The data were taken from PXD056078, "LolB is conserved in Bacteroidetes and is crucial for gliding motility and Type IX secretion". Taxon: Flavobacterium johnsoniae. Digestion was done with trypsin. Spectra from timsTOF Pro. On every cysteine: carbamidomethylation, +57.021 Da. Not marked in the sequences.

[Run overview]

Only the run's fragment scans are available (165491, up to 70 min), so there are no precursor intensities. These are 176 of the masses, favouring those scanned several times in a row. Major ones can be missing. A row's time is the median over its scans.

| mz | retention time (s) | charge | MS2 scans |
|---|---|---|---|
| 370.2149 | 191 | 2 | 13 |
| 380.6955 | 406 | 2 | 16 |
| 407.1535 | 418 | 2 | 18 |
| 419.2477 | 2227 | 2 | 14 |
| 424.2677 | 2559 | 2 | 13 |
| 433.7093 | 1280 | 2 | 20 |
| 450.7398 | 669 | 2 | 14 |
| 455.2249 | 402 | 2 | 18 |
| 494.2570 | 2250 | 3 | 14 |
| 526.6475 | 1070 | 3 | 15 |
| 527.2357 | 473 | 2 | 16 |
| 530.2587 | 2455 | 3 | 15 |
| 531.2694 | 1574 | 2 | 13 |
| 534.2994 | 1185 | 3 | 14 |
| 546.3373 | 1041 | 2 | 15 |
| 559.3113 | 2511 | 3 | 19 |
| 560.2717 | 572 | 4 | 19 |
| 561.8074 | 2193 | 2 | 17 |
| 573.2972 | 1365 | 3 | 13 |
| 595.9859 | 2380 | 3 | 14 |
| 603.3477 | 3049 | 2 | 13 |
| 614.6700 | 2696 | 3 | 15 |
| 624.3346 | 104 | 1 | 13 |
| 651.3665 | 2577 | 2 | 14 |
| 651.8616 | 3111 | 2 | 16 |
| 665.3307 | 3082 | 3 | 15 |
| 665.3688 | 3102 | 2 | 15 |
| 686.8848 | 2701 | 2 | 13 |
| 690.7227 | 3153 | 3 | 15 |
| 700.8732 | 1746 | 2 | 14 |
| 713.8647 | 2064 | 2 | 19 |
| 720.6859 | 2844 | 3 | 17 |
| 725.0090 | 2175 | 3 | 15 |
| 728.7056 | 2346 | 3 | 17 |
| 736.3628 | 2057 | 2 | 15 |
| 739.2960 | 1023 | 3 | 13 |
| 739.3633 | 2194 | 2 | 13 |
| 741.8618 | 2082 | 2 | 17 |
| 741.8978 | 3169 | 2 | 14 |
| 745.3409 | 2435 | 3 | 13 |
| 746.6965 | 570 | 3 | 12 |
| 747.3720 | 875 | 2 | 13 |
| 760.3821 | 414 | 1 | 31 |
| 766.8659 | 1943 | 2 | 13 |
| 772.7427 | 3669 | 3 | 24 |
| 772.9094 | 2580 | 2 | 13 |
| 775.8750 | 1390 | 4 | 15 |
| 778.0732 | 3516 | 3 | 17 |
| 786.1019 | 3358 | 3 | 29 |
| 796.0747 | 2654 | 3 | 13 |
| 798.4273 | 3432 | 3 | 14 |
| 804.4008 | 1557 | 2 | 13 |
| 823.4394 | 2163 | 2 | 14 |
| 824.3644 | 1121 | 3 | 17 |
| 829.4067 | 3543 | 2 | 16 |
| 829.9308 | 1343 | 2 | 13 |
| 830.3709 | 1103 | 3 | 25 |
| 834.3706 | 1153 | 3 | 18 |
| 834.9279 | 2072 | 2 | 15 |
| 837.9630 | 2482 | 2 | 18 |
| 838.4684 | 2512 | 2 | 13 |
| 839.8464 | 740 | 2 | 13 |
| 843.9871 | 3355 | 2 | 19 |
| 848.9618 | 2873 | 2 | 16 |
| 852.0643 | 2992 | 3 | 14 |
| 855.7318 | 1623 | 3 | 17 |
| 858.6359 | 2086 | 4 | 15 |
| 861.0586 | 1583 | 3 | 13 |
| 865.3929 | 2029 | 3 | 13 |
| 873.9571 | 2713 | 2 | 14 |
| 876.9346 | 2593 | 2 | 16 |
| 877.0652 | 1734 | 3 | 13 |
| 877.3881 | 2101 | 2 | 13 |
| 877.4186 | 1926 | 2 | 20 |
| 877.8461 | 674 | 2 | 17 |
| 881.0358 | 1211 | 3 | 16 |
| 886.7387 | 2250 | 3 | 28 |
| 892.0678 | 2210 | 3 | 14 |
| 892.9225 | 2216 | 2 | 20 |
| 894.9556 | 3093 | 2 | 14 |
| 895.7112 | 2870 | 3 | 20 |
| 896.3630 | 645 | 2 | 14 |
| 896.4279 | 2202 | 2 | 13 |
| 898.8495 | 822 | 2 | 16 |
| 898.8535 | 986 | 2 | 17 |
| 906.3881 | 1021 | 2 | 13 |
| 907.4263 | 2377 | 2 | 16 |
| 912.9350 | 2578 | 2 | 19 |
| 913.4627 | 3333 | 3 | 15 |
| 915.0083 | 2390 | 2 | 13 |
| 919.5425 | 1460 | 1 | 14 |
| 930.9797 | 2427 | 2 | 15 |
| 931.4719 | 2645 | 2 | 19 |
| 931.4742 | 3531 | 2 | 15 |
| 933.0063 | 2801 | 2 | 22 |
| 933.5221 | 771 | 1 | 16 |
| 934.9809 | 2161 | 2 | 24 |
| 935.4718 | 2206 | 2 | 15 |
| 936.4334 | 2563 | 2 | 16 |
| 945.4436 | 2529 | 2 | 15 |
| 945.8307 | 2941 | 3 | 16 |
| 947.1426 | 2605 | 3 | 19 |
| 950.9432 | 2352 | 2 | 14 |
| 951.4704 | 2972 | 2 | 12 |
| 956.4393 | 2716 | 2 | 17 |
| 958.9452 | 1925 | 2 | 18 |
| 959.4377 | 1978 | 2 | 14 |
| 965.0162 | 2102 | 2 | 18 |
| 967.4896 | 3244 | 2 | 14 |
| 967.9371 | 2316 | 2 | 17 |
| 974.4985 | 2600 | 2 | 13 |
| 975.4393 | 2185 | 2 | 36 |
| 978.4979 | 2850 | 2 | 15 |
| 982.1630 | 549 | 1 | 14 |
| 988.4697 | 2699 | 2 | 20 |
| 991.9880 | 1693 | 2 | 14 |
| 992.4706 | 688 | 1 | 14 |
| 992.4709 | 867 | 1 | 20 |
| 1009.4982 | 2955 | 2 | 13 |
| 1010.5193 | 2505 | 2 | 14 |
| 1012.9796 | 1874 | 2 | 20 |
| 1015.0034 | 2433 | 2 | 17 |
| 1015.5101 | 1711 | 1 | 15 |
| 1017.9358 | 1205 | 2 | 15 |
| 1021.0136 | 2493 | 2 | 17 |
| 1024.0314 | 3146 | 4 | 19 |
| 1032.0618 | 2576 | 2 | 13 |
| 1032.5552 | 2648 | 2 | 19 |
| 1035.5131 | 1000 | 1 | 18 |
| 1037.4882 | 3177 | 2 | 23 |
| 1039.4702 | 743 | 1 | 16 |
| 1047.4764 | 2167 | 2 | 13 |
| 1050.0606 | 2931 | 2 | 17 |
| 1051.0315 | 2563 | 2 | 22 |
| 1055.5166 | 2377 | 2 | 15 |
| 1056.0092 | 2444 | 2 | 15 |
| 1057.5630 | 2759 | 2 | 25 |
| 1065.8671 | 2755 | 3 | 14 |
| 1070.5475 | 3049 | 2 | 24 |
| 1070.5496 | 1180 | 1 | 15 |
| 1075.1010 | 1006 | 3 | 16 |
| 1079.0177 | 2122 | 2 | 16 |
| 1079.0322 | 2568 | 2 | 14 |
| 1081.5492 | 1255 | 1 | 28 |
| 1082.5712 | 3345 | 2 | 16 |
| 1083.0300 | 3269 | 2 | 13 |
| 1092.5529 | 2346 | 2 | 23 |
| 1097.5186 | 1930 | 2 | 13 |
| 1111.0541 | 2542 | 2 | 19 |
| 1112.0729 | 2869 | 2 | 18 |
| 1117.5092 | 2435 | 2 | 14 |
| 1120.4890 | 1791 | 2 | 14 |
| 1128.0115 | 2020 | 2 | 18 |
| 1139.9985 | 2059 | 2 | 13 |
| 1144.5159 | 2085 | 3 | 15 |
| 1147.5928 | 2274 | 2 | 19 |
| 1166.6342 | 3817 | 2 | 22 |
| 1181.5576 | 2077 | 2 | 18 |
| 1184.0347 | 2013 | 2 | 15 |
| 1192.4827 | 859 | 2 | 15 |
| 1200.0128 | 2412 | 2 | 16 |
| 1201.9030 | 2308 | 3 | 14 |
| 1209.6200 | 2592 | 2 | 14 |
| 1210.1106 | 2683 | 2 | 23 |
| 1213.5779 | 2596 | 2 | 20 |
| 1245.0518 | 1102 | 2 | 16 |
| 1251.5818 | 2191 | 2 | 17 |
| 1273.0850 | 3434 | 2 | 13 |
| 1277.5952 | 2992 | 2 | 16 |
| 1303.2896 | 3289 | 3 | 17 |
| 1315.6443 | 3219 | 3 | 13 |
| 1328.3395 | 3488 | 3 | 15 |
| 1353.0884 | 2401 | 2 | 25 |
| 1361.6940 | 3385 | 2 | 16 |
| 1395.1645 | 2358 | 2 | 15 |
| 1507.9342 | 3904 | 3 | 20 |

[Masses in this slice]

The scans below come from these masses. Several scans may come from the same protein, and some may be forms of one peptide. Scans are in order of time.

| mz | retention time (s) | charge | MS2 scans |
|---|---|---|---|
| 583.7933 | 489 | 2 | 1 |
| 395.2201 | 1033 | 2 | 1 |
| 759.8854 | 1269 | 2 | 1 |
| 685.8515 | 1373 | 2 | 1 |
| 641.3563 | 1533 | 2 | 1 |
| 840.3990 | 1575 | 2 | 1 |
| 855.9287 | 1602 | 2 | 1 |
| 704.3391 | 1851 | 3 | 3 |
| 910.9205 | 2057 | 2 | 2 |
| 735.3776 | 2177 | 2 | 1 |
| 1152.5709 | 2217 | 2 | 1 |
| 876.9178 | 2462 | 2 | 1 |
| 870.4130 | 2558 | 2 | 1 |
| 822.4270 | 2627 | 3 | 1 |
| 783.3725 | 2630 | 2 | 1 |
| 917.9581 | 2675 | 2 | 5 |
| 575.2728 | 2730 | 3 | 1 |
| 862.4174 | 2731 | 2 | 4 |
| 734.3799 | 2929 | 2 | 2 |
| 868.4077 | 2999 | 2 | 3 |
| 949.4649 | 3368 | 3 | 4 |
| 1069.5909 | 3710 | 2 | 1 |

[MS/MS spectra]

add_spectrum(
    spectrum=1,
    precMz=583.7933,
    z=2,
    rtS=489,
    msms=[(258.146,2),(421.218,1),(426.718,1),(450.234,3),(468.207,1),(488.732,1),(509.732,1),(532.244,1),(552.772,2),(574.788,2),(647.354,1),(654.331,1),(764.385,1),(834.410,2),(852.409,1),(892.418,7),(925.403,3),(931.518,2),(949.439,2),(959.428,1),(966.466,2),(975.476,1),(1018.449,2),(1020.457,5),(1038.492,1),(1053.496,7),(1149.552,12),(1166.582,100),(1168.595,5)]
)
Match: LSNYREEQK 99%
Peak identities: 258.15 [y2-NH3] | 426.72 [y6^2] | 574.79 [precursor-H2O^2] | 834.41 [y6-H2O] | 852.41 [y6] | 892.42 [b7] | 949.44 [y7-NH3] | 966.47 [y7] | 1020.46 [b8] | 1053.50 [y8] | 1166.58 [precursor]

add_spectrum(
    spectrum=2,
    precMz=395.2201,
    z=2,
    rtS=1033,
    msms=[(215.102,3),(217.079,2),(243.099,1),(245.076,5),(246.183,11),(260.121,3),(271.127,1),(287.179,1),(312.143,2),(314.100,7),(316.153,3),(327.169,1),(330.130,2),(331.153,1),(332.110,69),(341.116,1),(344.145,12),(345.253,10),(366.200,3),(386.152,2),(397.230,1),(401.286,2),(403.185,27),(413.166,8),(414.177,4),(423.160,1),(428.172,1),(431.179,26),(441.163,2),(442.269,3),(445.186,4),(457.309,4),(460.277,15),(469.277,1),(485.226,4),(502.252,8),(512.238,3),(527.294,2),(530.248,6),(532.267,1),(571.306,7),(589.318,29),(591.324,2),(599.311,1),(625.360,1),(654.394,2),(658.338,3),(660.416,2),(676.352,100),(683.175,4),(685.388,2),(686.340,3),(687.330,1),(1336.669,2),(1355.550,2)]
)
Match: LSEDVVK 99%
Peak identities: 215.10 [internal DV] | 245.08 [internal ED] | 246.18 [y2] | 314.10 [internal SED-H2O] | 332.11 [internal SED] | 344.15 [internal EDV] | 345.25 [y3] | 431.18 [internal SEDV] | 442.27 [y4-H2O] | 445.19 [b4] | 460.28 [y4] | 571.31 [y5-H2O] | 589.32 [y5] | 658.34 [y6-H2O] | 676.35 [y6]

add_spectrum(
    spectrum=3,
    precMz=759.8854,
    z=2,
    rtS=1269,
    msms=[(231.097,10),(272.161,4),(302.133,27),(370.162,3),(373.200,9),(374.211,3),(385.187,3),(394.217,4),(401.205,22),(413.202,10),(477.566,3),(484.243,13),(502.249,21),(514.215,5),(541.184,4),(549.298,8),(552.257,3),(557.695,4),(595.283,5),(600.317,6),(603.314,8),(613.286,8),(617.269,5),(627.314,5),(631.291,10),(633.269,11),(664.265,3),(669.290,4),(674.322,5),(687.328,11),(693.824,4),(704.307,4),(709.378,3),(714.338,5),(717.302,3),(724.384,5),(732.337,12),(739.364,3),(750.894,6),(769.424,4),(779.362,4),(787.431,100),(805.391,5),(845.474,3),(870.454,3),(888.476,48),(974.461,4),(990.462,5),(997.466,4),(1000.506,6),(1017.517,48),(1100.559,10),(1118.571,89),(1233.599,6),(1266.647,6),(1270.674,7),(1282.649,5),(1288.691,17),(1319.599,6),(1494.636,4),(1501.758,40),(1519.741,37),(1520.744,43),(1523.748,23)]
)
Match: TEAVTETPSGNLTAK 90%
Peak identities: 231.10 [b2] | 272.16 [internal AVT] | 302.13 [b3] | 394.22 [y8^2] | 401.21 [b4] | 484.24 [b5-H2O] | 502.25 [b5] | 600.32 [y12-H2O^2] | 613.29 [b6-H2O] | 631.29 [b6] | 714.34 [b7-H2O] | 732.34 [b7] | 769.42 [y8-H2O] | 787.43 [y8] | 870.45 [y9-H2O] | 888.48 [y9] | 1000.51 [y10-NH3] | 1017.52 [y10] | 1100.56 [y11-H2O] | 1118.57 [y11] | 1270.67 [y13-H2O]

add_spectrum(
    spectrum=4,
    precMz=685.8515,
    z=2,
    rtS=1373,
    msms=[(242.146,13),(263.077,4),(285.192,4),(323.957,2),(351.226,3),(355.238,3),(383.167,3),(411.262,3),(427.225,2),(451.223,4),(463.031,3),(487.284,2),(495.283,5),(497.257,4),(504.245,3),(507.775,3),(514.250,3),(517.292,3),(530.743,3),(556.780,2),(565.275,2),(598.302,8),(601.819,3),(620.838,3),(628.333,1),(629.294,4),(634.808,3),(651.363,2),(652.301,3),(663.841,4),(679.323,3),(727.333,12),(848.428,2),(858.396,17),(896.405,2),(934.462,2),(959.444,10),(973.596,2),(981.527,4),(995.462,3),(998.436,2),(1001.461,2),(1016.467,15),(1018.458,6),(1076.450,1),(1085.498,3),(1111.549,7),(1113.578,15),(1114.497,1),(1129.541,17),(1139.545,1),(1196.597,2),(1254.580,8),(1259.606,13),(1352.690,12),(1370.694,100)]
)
Match: LQLGTMETANHR 99%
Peak identities: 242.15 [b2] | 355.24 [b3] | 495.28 [b5-H2O] | 497.26 [y4] | 565.28 [y10^2] | 598.30 [y5] | 629.29 [y11^2] | 858.40 [y7] | 959.44 [y8] | 998.44 [y9-H2O] | 1016.47 [y9] | 1111.55 [y10-H2O] | 1129.54 [y10]

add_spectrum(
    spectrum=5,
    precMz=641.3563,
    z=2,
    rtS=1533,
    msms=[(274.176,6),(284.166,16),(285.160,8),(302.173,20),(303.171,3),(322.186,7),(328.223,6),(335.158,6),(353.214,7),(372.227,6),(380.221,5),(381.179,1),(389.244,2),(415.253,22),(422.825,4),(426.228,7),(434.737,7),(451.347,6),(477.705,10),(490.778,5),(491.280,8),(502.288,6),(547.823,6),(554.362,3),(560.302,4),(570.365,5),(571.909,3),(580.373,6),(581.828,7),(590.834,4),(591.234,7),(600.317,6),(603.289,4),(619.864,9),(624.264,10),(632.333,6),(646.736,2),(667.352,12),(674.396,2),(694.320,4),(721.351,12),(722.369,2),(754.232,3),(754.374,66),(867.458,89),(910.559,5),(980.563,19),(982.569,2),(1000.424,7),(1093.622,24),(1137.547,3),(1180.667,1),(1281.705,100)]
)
Match: TSLILSDYNKK 99%
Peak identities: 274.18 [a3] | 284.17 [b3-H2O] | 302.17 [b3] | 372.23 [y3-NH3] | 389.24 [y3] | 415.25 [b4] | 490.78 [y8^2] | 581.83 [y10-H2O^2] | 590.83 [y10^2] | 667.35 [y5] | 754.37 [y6] | 867.46 [y7] | 1093.62 [y9] | 1180.67 [y10] | 1281.71 [precursor]

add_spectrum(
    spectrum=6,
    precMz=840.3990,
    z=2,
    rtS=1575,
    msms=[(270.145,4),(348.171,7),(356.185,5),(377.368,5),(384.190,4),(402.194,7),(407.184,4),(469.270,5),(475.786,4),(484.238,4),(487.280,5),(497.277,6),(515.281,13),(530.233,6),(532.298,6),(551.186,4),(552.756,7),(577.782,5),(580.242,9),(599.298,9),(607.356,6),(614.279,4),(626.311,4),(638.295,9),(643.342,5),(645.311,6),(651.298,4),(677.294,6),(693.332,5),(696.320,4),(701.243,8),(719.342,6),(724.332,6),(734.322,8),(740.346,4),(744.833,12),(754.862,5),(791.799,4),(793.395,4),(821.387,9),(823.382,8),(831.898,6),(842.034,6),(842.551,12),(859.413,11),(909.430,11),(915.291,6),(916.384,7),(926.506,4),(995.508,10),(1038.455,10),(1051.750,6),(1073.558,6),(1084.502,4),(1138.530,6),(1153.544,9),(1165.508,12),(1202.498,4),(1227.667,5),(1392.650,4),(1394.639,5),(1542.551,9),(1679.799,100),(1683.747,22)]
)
Match: SSINLQESQLSGCEK 99%
Peak identities: 270.15 [b3-H2O] | 384.19 [b4-H2O] | 402.19 [b4] | 497.28 [b5-H2O] | 515.28 [b5] | 580.24 [y5] | 626.31 [b6-NH3] | 643.34 [b6] | 693.33 [y6] | 821.39 [y7] | 831.90 [precursor-NH3^2] | 859.41 [b8] | 1165.51 [y10] | 1392.65 [y12] | 1679.80 [precursor]

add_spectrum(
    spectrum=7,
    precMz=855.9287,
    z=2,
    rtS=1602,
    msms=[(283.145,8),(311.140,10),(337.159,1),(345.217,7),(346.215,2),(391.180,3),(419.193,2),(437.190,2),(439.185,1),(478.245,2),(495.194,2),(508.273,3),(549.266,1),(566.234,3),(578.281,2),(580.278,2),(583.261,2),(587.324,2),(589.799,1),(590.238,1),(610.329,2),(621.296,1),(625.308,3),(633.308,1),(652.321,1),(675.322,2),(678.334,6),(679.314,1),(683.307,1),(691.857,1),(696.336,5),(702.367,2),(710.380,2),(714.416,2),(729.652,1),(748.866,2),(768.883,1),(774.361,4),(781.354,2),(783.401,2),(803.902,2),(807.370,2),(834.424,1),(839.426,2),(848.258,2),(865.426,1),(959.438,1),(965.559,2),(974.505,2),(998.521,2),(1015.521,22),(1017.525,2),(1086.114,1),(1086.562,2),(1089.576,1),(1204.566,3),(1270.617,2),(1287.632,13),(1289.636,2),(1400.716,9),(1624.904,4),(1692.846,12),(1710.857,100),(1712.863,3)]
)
Match: FYLNSAPAHTTYPTK 99%
Peak identities: 283.15 [a2] | 311.14 [b2] | 345.22 [y3] | 508.27 [y4] | 625.31 [b5] | 675.32 [b12-NH3^2] | 678.33 [b6-H2O] | 679.31 [b6-NH3] | 691.86 [y13-H2O^2] | 696.34 [b6] | 710.38 [y6] | 774.36 [b14-NH3^2] | 1015.52 [y9] | 1086.56 [y10] | 1270.62 [y12-NH3] | 1287.63 [y12] | 1400.72 [y13] | 1710.86 [precursor]

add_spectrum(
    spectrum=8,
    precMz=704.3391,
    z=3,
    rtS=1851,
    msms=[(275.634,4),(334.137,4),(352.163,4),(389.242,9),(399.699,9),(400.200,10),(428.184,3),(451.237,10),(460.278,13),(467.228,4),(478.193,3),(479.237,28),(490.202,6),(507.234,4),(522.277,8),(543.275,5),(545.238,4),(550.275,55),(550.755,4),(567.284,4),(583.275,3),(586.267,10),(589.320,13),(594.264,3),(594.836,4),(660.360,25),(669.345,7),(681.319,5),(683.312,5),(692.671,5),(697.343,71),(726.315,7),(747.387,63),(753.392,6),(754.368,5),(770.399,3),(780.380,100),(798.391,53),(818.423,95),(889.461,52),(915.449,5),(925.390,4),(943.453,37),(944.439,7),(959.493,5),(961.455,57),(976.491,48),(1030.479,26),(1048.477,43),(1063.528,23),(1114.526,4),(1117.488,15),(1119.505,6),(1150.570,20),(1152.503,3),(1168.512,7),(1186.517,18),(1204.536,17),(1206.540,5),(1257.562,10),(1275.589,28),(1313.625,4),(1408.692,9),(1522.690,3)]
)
Match: HGANVAFTYSSSAASAEALEK 99%
Peak identities: 389.24 [y3] | 399.70 [b8^2] | 460.28 [y4] | 479.24 [b5] | 522.28 [a6] | 550.28 [b6] | 589.32 [y5] | 660.36 [y6] | 669.35 [a7] | 697.34 [b7] | 747.39 [y7] | 770.40 [a8] | 780.38 [b8-H2O] | 798.39 [b8] | 818.42 [y8] | 889.46 [y9] | 943.45 [b9-H2O] | 961.46 [b9] | 976.49 [y10] | 1030.48 [b10-H2O] | 1048.48 [b10] | 1063.53 [y11] | 1150.57 [y12] | 1204.54 [b12-H2O] | 1275.59 [b13-H2O] | 1313.63 [y13] | 1522.69 [b16]

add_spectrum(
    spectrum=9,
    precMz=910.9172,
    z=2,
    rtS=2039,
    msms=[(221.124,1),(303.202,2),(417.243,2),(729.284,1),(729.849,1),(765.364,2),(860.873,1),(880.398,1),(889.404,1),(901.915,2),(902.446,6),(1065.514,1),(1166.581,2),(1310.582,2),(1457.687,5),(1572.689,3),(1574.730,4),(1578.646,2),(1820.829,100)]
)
Match: TFDFGSTYHNSFNGVK 90%
Peak identities: 303.20 [y3] | 417.24 [y4] | 901.92 [precursor-H2O^2] | 902.45 [y8] | 1065.51 [y9] | 1166.58 [y10] | 1457.69 [y13] | 1572.69 [y14] | 1820.83 [precursor]

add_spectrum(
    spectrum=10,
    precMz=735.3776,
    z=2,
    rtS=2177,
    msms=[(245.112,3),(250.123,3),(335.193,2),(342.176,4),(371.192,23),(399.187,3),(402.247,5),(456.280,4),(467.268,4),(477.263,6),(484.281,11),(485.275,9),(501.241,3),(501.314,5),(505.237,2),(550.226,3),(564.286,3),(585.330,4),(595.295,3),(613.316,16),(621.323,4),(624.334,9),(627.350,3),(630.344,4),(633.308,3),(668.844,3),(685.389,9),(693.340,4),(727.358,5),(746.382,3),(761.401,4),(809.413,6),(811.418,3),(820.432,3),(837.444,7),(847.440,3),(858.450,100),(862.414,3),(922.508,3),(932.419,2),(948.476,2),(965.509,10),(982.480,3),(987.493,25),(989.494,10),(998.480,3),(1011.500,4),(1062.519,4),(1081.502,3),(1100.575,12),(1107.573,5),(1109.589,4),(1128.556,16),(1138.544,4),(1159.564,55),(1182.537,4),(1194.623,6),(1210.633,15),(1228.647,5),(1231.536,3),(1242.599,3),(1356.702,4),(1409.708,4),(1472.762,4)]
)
Match: NNIYQNVFAATSK 90%
Peak identities: 335.19 [y3] | 342.18 [b3] | 477.26 [y5] | 505.24 [b4] | 621.32 [y11^2] | 624.33 [y6] | 633.31 [b5] | 820.43 [y8-NH3] | 837.44 [y8] | 948.48 [y9-NH3] | 965.51 [y9] | 1128.56 [y10]
Probably co-isolated: LEQLEPMEVVQR (2+, m/z 735.89): 371.19 [b3] | 402.25 [y3] | 501.31 [y4] | 613.32 [b5] | 858.45 [y7] | 987.49 [y8] | 1100.58 [y9]

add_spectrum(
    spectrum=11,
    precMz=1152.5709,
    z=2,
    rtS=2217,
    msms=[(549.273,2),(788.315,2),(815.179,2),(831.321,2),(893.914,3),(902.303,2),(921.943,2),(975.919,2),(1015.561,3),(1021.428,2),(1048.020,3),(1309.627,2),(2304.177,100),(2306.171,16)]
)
Match: unidentified

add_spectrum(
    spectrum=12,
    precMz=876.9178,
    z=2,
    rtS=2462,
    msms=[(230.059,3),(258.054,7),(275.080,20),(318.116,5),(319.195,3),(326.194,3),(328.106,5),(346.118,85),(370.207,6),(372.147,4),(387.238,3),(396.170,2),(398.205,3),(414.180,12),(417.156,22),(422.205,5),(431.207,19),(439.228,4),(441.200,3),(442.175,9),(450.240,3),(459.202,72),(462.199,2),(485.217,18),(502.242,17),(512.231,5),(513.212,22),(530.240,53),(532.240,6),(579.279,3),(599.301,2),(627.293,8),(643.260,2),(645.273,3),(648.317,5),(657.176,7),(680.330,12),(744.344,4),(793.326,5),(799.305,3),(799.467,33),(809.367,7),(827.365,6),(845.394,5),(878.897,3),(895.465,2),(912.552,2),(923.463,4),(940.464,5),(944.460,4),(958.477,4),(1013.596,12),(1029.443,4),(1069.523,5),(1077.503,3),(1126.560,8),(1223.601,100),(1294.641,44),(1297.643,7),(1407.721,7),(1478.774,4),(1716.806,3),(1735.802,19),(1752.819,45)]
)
Match: CNAIAPGFIETEMTAK 99%
Peak identities: 258.05 [b2-NH3] | 275.08 [b2] | 319.20 [y3] | 328.11 [b3-H2O] | 346.12 [b3] | 370.21 [internal NAIA] | 431.21 [a4] | 441.20 [b4-H2O] | 442.18 [b4-NH3] | 450.24 [y4] | 459.20 [b4] | 502.24 [a5] | 512.23 [b5-H2O] | 513.21 [b5-NH3] | 530.24 [b5] | 579.28 [y5] | 599.30 [a6] | 627.29 [b6] | 680.33 [y6] | 809.37 [y7] | 944.46 [b9] | 1069.52 [y9] | 1126.56 [y10] | 1223.60 [y11] | 1294.64 [y12] | 1407.72 [y13] | 1478.77 [y14]

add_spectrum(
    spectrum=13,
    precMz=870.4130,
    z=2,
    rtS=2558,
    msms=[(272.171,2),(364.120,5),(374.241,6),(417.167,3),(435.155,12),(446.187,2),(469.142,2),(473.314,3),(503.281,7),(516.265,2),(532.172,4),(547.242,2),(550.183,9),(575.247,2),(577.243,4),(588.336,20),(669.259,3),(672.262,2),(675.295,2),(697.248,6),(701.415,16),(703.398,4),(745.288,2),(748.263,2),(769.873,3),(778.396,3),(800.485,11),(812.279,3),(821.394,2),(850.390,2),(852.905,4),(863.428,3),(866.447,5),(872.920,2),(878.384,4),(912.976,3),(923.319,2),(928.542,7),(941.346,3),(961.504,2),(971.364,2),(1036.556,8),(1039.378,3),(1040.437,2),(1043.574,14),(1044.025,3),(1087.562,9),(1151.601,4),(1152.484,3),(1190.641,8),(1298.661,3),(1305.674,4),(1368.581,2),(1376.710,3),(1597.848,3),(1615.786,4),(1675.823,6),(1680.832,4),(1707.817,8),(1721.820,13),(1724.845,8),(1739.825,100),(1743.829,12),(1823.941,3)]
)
Match: M(+15.99)SEADFDQVIDVNLK 99%
Peak identities: 364.12 [b3] | 374.24 [y3] | 435.16 [b4] | 473.31 [y4] | 532.17 [b5-H2O] | 550.18 [b5] | 588.34 [y5] | 669.26 [a6] | 697.25 [b6] | 701.42 [y6] | 800.49 [y7] | 812.28 [b7] | 923.32 [b8-NH3] | 928.54 [y8] | 1043.57 [y9] | 1152.48 [b10] | 1190.64 [y10] | 1305.67 [y11] | 1376.71 [y12] | 1739.83 [precursor]

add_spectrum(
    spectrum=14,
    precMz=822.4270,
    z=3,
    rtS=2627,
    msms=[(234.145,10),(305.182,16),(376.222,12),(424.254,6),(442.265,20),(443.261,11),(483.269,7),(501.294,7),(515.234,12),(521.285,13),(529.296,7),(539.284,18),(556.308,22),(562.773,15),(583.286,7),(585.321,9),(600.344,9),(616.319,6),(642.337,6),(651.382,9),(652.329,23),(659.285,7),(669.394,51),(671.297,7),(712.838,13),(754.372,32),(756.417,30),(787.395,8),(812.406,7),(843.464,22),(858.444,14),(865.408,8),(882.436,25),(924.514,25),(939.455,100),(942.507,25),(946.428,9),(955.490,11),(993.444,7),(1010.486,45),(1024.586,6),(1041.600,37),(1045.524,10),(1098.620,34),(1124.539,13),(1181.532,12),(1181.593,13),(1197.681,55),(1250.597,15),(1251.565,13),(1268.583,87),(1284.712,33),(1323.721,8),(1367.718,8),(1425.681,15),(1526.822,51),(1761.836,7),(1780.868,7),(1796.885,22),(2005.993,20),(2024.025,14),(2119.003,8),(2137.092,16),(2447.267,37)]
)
Match: AGSIINISSVVGVSGNAGQTNYAASK 99%
Peak identities: 234.15 [y2] | 305.18 [y3] | 376.22 [y4] | 424.25 [b5-H2O] | 442.27 [b5] | 539.28 [y5] | 556.31 [b6] | 562.77 [y11^2] | 651.38 [b7-H2O] | 669.39 [b7] | 712.84 [y15^2] | 754.37 [y7] | 756.42 [b8] | 843.46 [b9] | 865.41 [y8-NH3] | 882.44 [y8] | 924.51 [b10-H2O] | 939.46 [y9] | 942.51 [b10] | 955.49 [y20^2] | 993.44 [y10-NH3] | 1010.49 [y10] | 1024.59 [b11-NH3] | 1041.60 [b11] | 1098.62 [b12] | 1124.54 [y11] | 1181.53 [y12] | 1197.68 [b13] | 1250.60 [y13-H2O] | 1251.57 [y13-NH3] | 1268.58 [y13] | 1284.71 [b14] | 1323.72 [b15-H2O] | 1526.82 [b17] | 1796.89 [y19] | 2005.99 [y21-H2O] | 2024.03 [y21] | 2137.09 [y22]

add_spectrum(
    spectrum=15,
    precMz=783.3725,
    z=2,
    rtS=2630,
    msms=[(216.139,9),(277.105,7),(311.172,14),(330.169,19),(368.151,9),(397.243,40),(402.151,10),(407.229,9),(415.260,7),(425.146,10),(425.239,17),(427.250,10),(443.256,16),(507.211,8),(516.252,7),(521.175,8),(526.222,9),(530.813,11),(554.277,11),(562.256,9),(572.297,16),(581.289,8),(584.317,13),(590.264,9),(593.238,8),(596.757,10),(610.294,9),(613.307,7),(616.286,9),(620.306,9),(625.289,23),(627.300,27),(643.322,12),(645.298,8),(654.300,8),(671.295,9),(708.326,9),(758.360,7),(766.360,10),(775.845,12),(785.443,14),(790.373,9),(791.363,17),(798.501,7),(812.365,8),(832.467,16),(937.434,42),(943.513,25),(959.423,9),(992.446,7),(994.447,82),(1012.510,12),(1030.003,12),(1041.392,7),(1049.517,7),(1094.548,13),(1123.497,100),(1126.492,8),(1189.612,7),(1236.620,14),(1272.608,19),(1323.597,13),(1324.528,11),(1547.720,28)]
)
Match: ELSIEGFYTDYTK 99%
Peak identities: 330.17 [b3] | 415.26 [a4] | 425.24 [b4-H2O] | 443.26 [b4] | 554.28 [b5-H2O] | 562.26 [y9^2] | 572.30 [b5] | 610.29 [y10-NH3^2] | 627.30 [y5] | 758.36 [b7-H2O] | 790.37 [y6] | 937.43 [y7] | 994.45 [y8] | 1123.50 [y9] | 1323.60 [y11]

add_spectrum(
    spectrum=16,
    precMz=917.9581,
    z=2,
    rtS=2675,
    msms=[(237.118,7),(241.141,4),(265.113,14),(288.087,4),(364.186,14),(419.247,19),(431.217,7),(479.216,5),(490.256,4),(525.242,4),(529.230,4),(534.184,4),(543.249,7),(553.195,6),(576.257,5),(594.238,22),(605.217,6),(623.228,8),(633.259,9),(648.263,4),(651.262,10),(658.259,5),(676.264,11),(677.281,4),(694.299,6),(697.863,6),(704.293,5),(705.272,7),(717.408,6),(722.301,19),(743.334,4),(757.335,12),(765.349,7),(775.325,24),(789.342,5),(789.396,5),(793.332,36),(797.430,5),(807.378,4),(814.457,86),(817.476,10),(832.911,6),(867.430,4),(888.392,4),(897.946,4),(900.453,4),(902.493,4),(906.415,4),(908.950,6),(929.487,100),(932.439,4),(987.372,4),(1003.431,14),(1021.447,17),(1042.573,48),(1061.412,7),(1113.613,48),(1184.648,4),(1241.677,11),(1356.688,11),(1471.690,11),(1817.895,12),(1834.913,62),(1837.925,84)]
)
Match: not identified

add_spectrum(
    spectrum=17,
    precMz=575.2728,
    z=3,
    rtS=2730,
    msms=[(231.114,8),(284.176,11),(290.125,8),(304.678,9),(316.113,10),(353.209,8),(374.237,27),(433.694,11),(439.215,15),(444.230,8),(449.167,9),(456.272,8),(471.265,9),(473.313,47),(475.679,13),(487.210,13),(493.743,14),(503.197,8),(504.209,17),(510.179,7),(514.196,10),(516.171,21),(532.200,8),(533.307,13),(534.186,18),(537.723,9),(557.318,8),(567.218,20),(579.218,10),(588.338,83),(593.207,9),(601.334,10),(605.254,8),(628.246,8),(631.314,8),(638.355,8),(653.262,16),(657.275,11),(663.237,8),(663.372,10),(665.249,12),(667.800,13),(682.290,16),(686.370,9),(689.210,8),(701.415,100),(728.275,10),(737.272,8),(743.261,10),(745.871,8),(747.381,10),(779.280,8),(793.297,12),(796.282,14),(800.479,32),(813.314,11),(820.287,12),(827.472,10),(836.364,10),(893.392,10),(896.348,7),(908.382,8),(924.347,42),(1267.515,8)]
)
Against scan 13, the neutral mass is about 16.01 Da lighter. Recurring here: scan 13's y3, y4, y5, y6 and y7. Moved by the same mass: that scan's b7 to 796.28.
Match: MSEADFDQVIDVNLK 90%
Peak identities: 316.11 [internal EAD] | 374.24 [y3] | 449.17 [internal ADFD] | 456.27 [y8-NH3^2] | 473.31 [y4] | 516.17 [b5-H2O] | 534.19 [b5] | 588.34 [y5] | 663.24 [b6-H2O] | 701.42 [y6] | 796.28 [b7] | 800.48 [y7] | 896.35 [a8] | 924.35 [b8]

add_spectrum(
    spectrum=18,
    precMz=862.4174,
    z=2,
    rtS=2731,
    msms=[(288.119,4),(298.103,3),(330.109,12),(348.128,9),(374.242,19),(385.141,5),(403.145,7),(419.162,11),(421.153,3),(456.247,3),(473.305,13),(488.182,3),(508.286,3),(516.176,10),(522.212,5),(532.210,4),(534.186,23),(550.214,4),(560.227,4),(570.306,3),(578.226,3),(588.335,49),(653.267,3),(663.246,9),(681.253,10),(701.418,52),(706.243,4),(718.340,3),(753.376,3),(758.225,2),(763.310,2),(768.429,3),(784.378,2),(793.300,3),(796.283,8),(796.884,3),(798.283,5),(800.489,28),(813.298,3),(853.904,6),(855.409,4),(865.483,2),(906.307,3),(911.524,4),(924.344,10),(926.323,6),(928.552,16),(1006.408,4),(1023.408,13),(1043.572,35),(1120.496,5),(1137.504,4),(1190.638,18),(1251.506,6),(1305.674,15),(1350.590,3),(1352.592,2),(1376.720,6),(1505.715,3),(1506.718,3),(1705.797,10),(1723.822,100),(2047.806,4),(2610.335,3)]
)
The same neutral mass as scan 17, in a different charge state and at about the same time. Recurring here: scan 17's b5, b7, b8, y3, y4, y5, y6 and y7.
Match: MSEADFDQVIDVNLK 99%
Peak identities: 288.12 [internal SEA] | 330.11 [b3-H2O] | 348.13 [b3] | 374.24 [y3] | 403.15 [internal SEAD] | 419.16 [b4] | 456.25 [internal DQVI] | 473.31 [y4] | 516.18 [b5-H2O] | 534.19 [b5] | 588.34 [y5] | 663.25 [b6-H2O] | 681.25 [b6] | 701.42 [y6] | 753.38 [y13^2] | 796.28 [b7] | 796.88 [y14^2] | 800.49 [y7] | 853.90 [precursor-NH3^2] | 911.52 [y8-NH3] | 924.34 [b8] | 928.55 [y8] | 1023.41 [b9] | 1043.57 [y9] | 1190.64 [y10] | 1251.51 [b11] | 1305.67 [y11] | 1350.59 [b12] | 1376.72 [y12] | 1723.82 [precursor]

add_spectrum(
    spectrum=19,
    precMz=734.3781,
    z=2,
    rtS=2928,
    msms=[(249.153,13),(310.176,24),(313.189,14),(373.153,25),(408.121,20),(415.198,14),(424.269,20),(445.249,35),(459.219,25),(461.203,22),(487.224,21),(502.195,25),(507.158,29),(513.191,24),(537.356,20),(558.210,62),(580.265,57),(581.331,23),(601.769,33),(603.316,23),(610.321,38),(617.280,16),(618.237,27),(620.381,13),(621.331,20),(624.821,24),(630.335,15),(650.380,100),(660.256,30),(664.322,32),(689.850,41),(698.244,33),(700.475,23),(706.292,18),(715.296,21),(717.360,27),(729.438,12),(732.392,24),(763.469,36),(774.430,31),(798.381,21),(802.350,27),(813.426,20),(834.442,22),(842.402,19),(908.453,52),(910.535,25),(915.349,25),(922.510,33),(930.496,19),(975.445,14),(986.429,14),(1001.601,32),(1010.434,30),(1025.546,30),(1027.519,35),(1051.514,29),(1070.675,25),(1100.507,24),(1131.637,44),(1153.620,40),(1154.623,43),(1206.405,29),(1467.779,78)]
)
Match: ANEQDFLNLLYK 90%
Peak identities: 310.18 [y2] | 558.21 [b5] | 650.38 [y5] | 689.85 [y11-H2O^2] | 763.47 [y6] | 910.54 [y7] | 1153.62 [y9] | 1154.62 [y9 M+1]

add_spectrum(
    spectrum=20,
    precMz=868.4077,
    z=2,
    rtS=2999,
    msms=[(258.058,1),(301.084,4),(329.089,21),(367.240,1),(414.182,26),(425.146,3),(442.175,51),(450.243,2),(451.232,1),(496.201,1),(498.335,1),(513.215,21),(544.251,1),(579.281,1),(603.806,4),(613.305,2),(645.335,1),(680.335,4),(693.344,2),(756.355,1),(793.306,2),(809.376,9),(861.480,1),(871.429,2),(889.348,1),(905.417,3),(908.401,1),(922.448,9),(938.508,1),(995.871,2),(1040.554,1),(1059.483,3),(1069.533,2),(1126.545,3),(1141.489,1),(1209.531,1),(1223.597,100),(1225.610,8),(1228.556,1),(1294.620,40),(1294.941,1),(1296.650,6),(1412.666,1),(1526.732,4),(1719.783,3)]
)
Relative to scan 12, the neutral mass is about 17.02 Da lighter. Shared peaks include scan 12's y4, y5, y6, y7, y9, y10, y11 and y12. Moved by the same mass: scan 12's b2 to 258.06, b3 to 329.09, b4 to 442.18, b5 to 513.22.
Match: CN(-17.03)AIAPGFIETEMTAK 75%
Peak identities: 258.06 [b2] | 329.09 [b3] | 414.18 [a4] | 425.15 [b4-NH3] | 442.18 [b4] | 450.24 [y4] | 513.22 [b5] | 579.28 [y5] | 680.34 [y6] | 809.38 [y7] | 905.42 [y8-NH3] | 922.45 [y8] | 1069.53 [y9] | 1126.55 [y10] | 1223.60 [y11] | 1294.62 [y12]

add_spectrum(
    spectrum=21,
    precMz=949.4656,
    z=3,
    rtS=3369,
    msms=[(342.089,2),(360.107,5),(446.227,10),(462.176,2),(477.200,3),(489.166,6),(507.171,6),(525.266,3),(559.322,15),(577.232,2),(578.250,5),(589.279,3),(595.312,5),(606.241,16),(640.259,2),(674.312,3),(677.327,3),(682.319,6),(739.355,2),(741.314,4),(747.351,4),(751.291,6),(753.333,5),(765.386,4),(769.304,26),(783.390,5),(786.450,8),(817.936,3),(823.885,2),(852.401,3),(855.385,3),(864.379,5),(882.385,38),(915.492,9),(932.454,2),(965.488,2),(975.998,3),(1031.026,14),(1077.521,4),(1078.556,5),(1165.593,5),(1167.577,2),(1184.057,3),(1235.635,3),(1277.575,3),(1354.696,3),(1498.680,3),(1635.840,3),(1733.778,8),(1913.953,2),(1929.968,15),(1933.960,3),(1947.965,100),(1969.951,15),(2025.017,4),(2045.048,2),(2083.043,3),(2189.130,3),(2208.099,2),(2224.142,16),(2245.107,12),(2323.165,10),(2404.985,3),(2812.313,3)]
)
Match: not identified

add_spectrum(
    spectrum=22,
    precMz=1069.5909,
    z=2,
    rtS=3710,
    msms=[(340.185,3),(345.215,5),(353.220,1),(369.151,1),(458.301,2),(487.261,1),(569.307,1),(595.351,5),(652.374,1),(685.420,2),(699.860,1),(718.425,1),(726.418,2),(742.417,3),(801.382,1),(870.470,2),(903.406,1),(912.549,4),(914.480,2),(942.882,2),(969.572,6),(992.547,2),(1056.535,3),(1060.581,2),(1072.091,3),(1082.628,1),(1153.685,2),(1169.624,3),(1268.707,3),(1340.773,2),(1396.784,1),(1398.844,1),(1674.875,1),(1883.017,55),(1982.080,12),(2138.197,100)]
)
Match: GVVPIEFGADALGGAVNLITPK 99%
Peak identities: 340.19 [internal PIE] | 345.22 [y3] | 353.22 [b4] | 458.30 [y4] | 595.35 [b6] | 685.42 [y6] | 742.42 [b7] | 870.47 [b9] | 912.55 [y9] | 969.57 [y10] | 1056.54 [b11] | 1060.58 [precursor-H2O^2] | 1153.69 [y12] | 1169.62 [b12] | 1268.71 [y13] | 1396.78 [y15] | 1883.02 [y19] | 1982.08 [y20] | 2138.20 [precursor]

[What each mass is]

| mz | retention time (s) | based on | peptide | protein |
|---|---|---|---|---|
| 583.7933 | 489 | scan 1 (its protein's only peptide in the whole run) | LSNYREEQK | Outer membrane protein beta-barrel domain-containing protein (A0A1M5TSU0) (rests on one peptide) |
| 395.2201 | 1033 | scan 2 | LSEDVVK | 3-oxoacyl-[acyl-carrier-protein] reductase (A0A1M5SSH6) |
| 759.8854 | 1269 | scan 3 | TEAVTETPSGNLTAK | Candidate pectin or pectate lyase Polysaccharide lyase family 1 (A5FGT3) |
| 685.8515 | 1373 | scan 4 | LQLGTMETANHR | kduI |
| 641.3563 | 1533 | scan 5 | TSLILSDYNKK | TonB-dependent receptor, plug (A5FF33) |
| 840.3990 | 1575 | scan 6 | SSINLQESQLSGCEK | VWFA domain-containing protein (A5FI82) |
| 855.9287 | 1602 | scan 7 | FYLNSAPAHTTYPTK | kduI |
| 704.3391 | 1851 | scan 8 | HGANVAFTYSSSAASAEALEK | 3-oxoacyl-[acyl-carrier-protein] reductase (A0A1M5SSH6) |
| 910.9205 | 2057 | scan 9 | TFDFGSTYHNSFNGVK | TonB-dependent receptor, plug (A5FF33) |
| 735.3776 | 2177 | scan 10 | NNIYQNVFAATSK | TonB-dependent receptor, plug (A5FF33) |
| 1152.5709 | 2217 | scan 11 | not assigned | - |
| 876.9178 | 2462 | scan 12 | CNAIAPGFIETEMTAK | 3-oxoacyl-[acyl-carrier-protein] reductase (A0A1M5SSH6) |
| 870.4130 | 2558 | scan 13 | M(+15.99)SEADFDQVIDVNLK | 3-oxoacyl-[acyl-carrier-protein] reductase (A0A1M5SSH6) |
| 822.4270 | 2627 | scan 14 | AGSIINISSVVGVSGNAGQTNYAASK | 3-oxoacyl-[acyl-carrier-protein] reductase (A0A1M5SSH6) |
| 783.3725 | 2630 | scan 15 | ELSIEGFYTDYTK | TonB-dependent receptor, plug (A5FF33) |
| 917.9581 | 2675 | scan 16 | not assigned | - |
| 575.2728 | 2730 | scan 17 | MSEADFDQVIDVNLK | 3-oxoacyl-[acyl-carrier-protein] reductase (A0A1M5SSH6) |
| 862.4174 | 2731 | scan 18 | MSEADFDQVIDVNLK | 3-oxoacyl-[acyl-carrier-protein] reductase (A0A1M5SSH6) |
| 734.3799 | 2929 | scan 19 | ANEQDFLNLLYK | VWFA domain-containing protein (A5FI82) |
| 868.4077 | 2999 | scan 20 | CN(-17.03)AIAPGFIETEMTAK (uncertain) | 3-oxoacyl-[acyl-carrier-protein] reductase (A0A1M5SSH6), if the peptide is right |
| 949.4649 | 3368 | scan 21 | not assigned | - |
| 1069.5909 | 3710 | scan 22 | GVVPIEFGADALGGAVNLITPK | TonB-dependent receptor, plug (A5FF33) |

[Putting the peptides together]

- Scans 2, 8, 12, 13, 14, 17 and 18: 5 peptides of 3-oxoacyl-[acyl-carrier-protein] reductase (SAMN05444388_11097, A0A1M5SSH6). These scans cover residues 29-49, 103-117, 135-160 and 181-203 of its 248 residues. Scan 20 may belong here too.
- Scans 4 and 7: 2 peptides of 4-deoxy-L-threo-5-hexosulose-uronate ketol-isomerase (kduI, A5FBZ2). These scans cover residues 127-141 and 151-162 of its 279 residues.
- Scans 5, 9, 10, 15 and 22: 5 peptides of TonB-dependent receptor, plug (Fjoh_3179, A5FF33). These scans cover residues 212-233, 254-264, 326-338, 625-637 and 737-752 of its 788 residues.
- Scans 6 and 19: 2 peptides of VWFA domain-containing protein (Fjoh_2058, A5FI82). These scans cover residues 2-16 and 1436-1447 of its 1921 residues.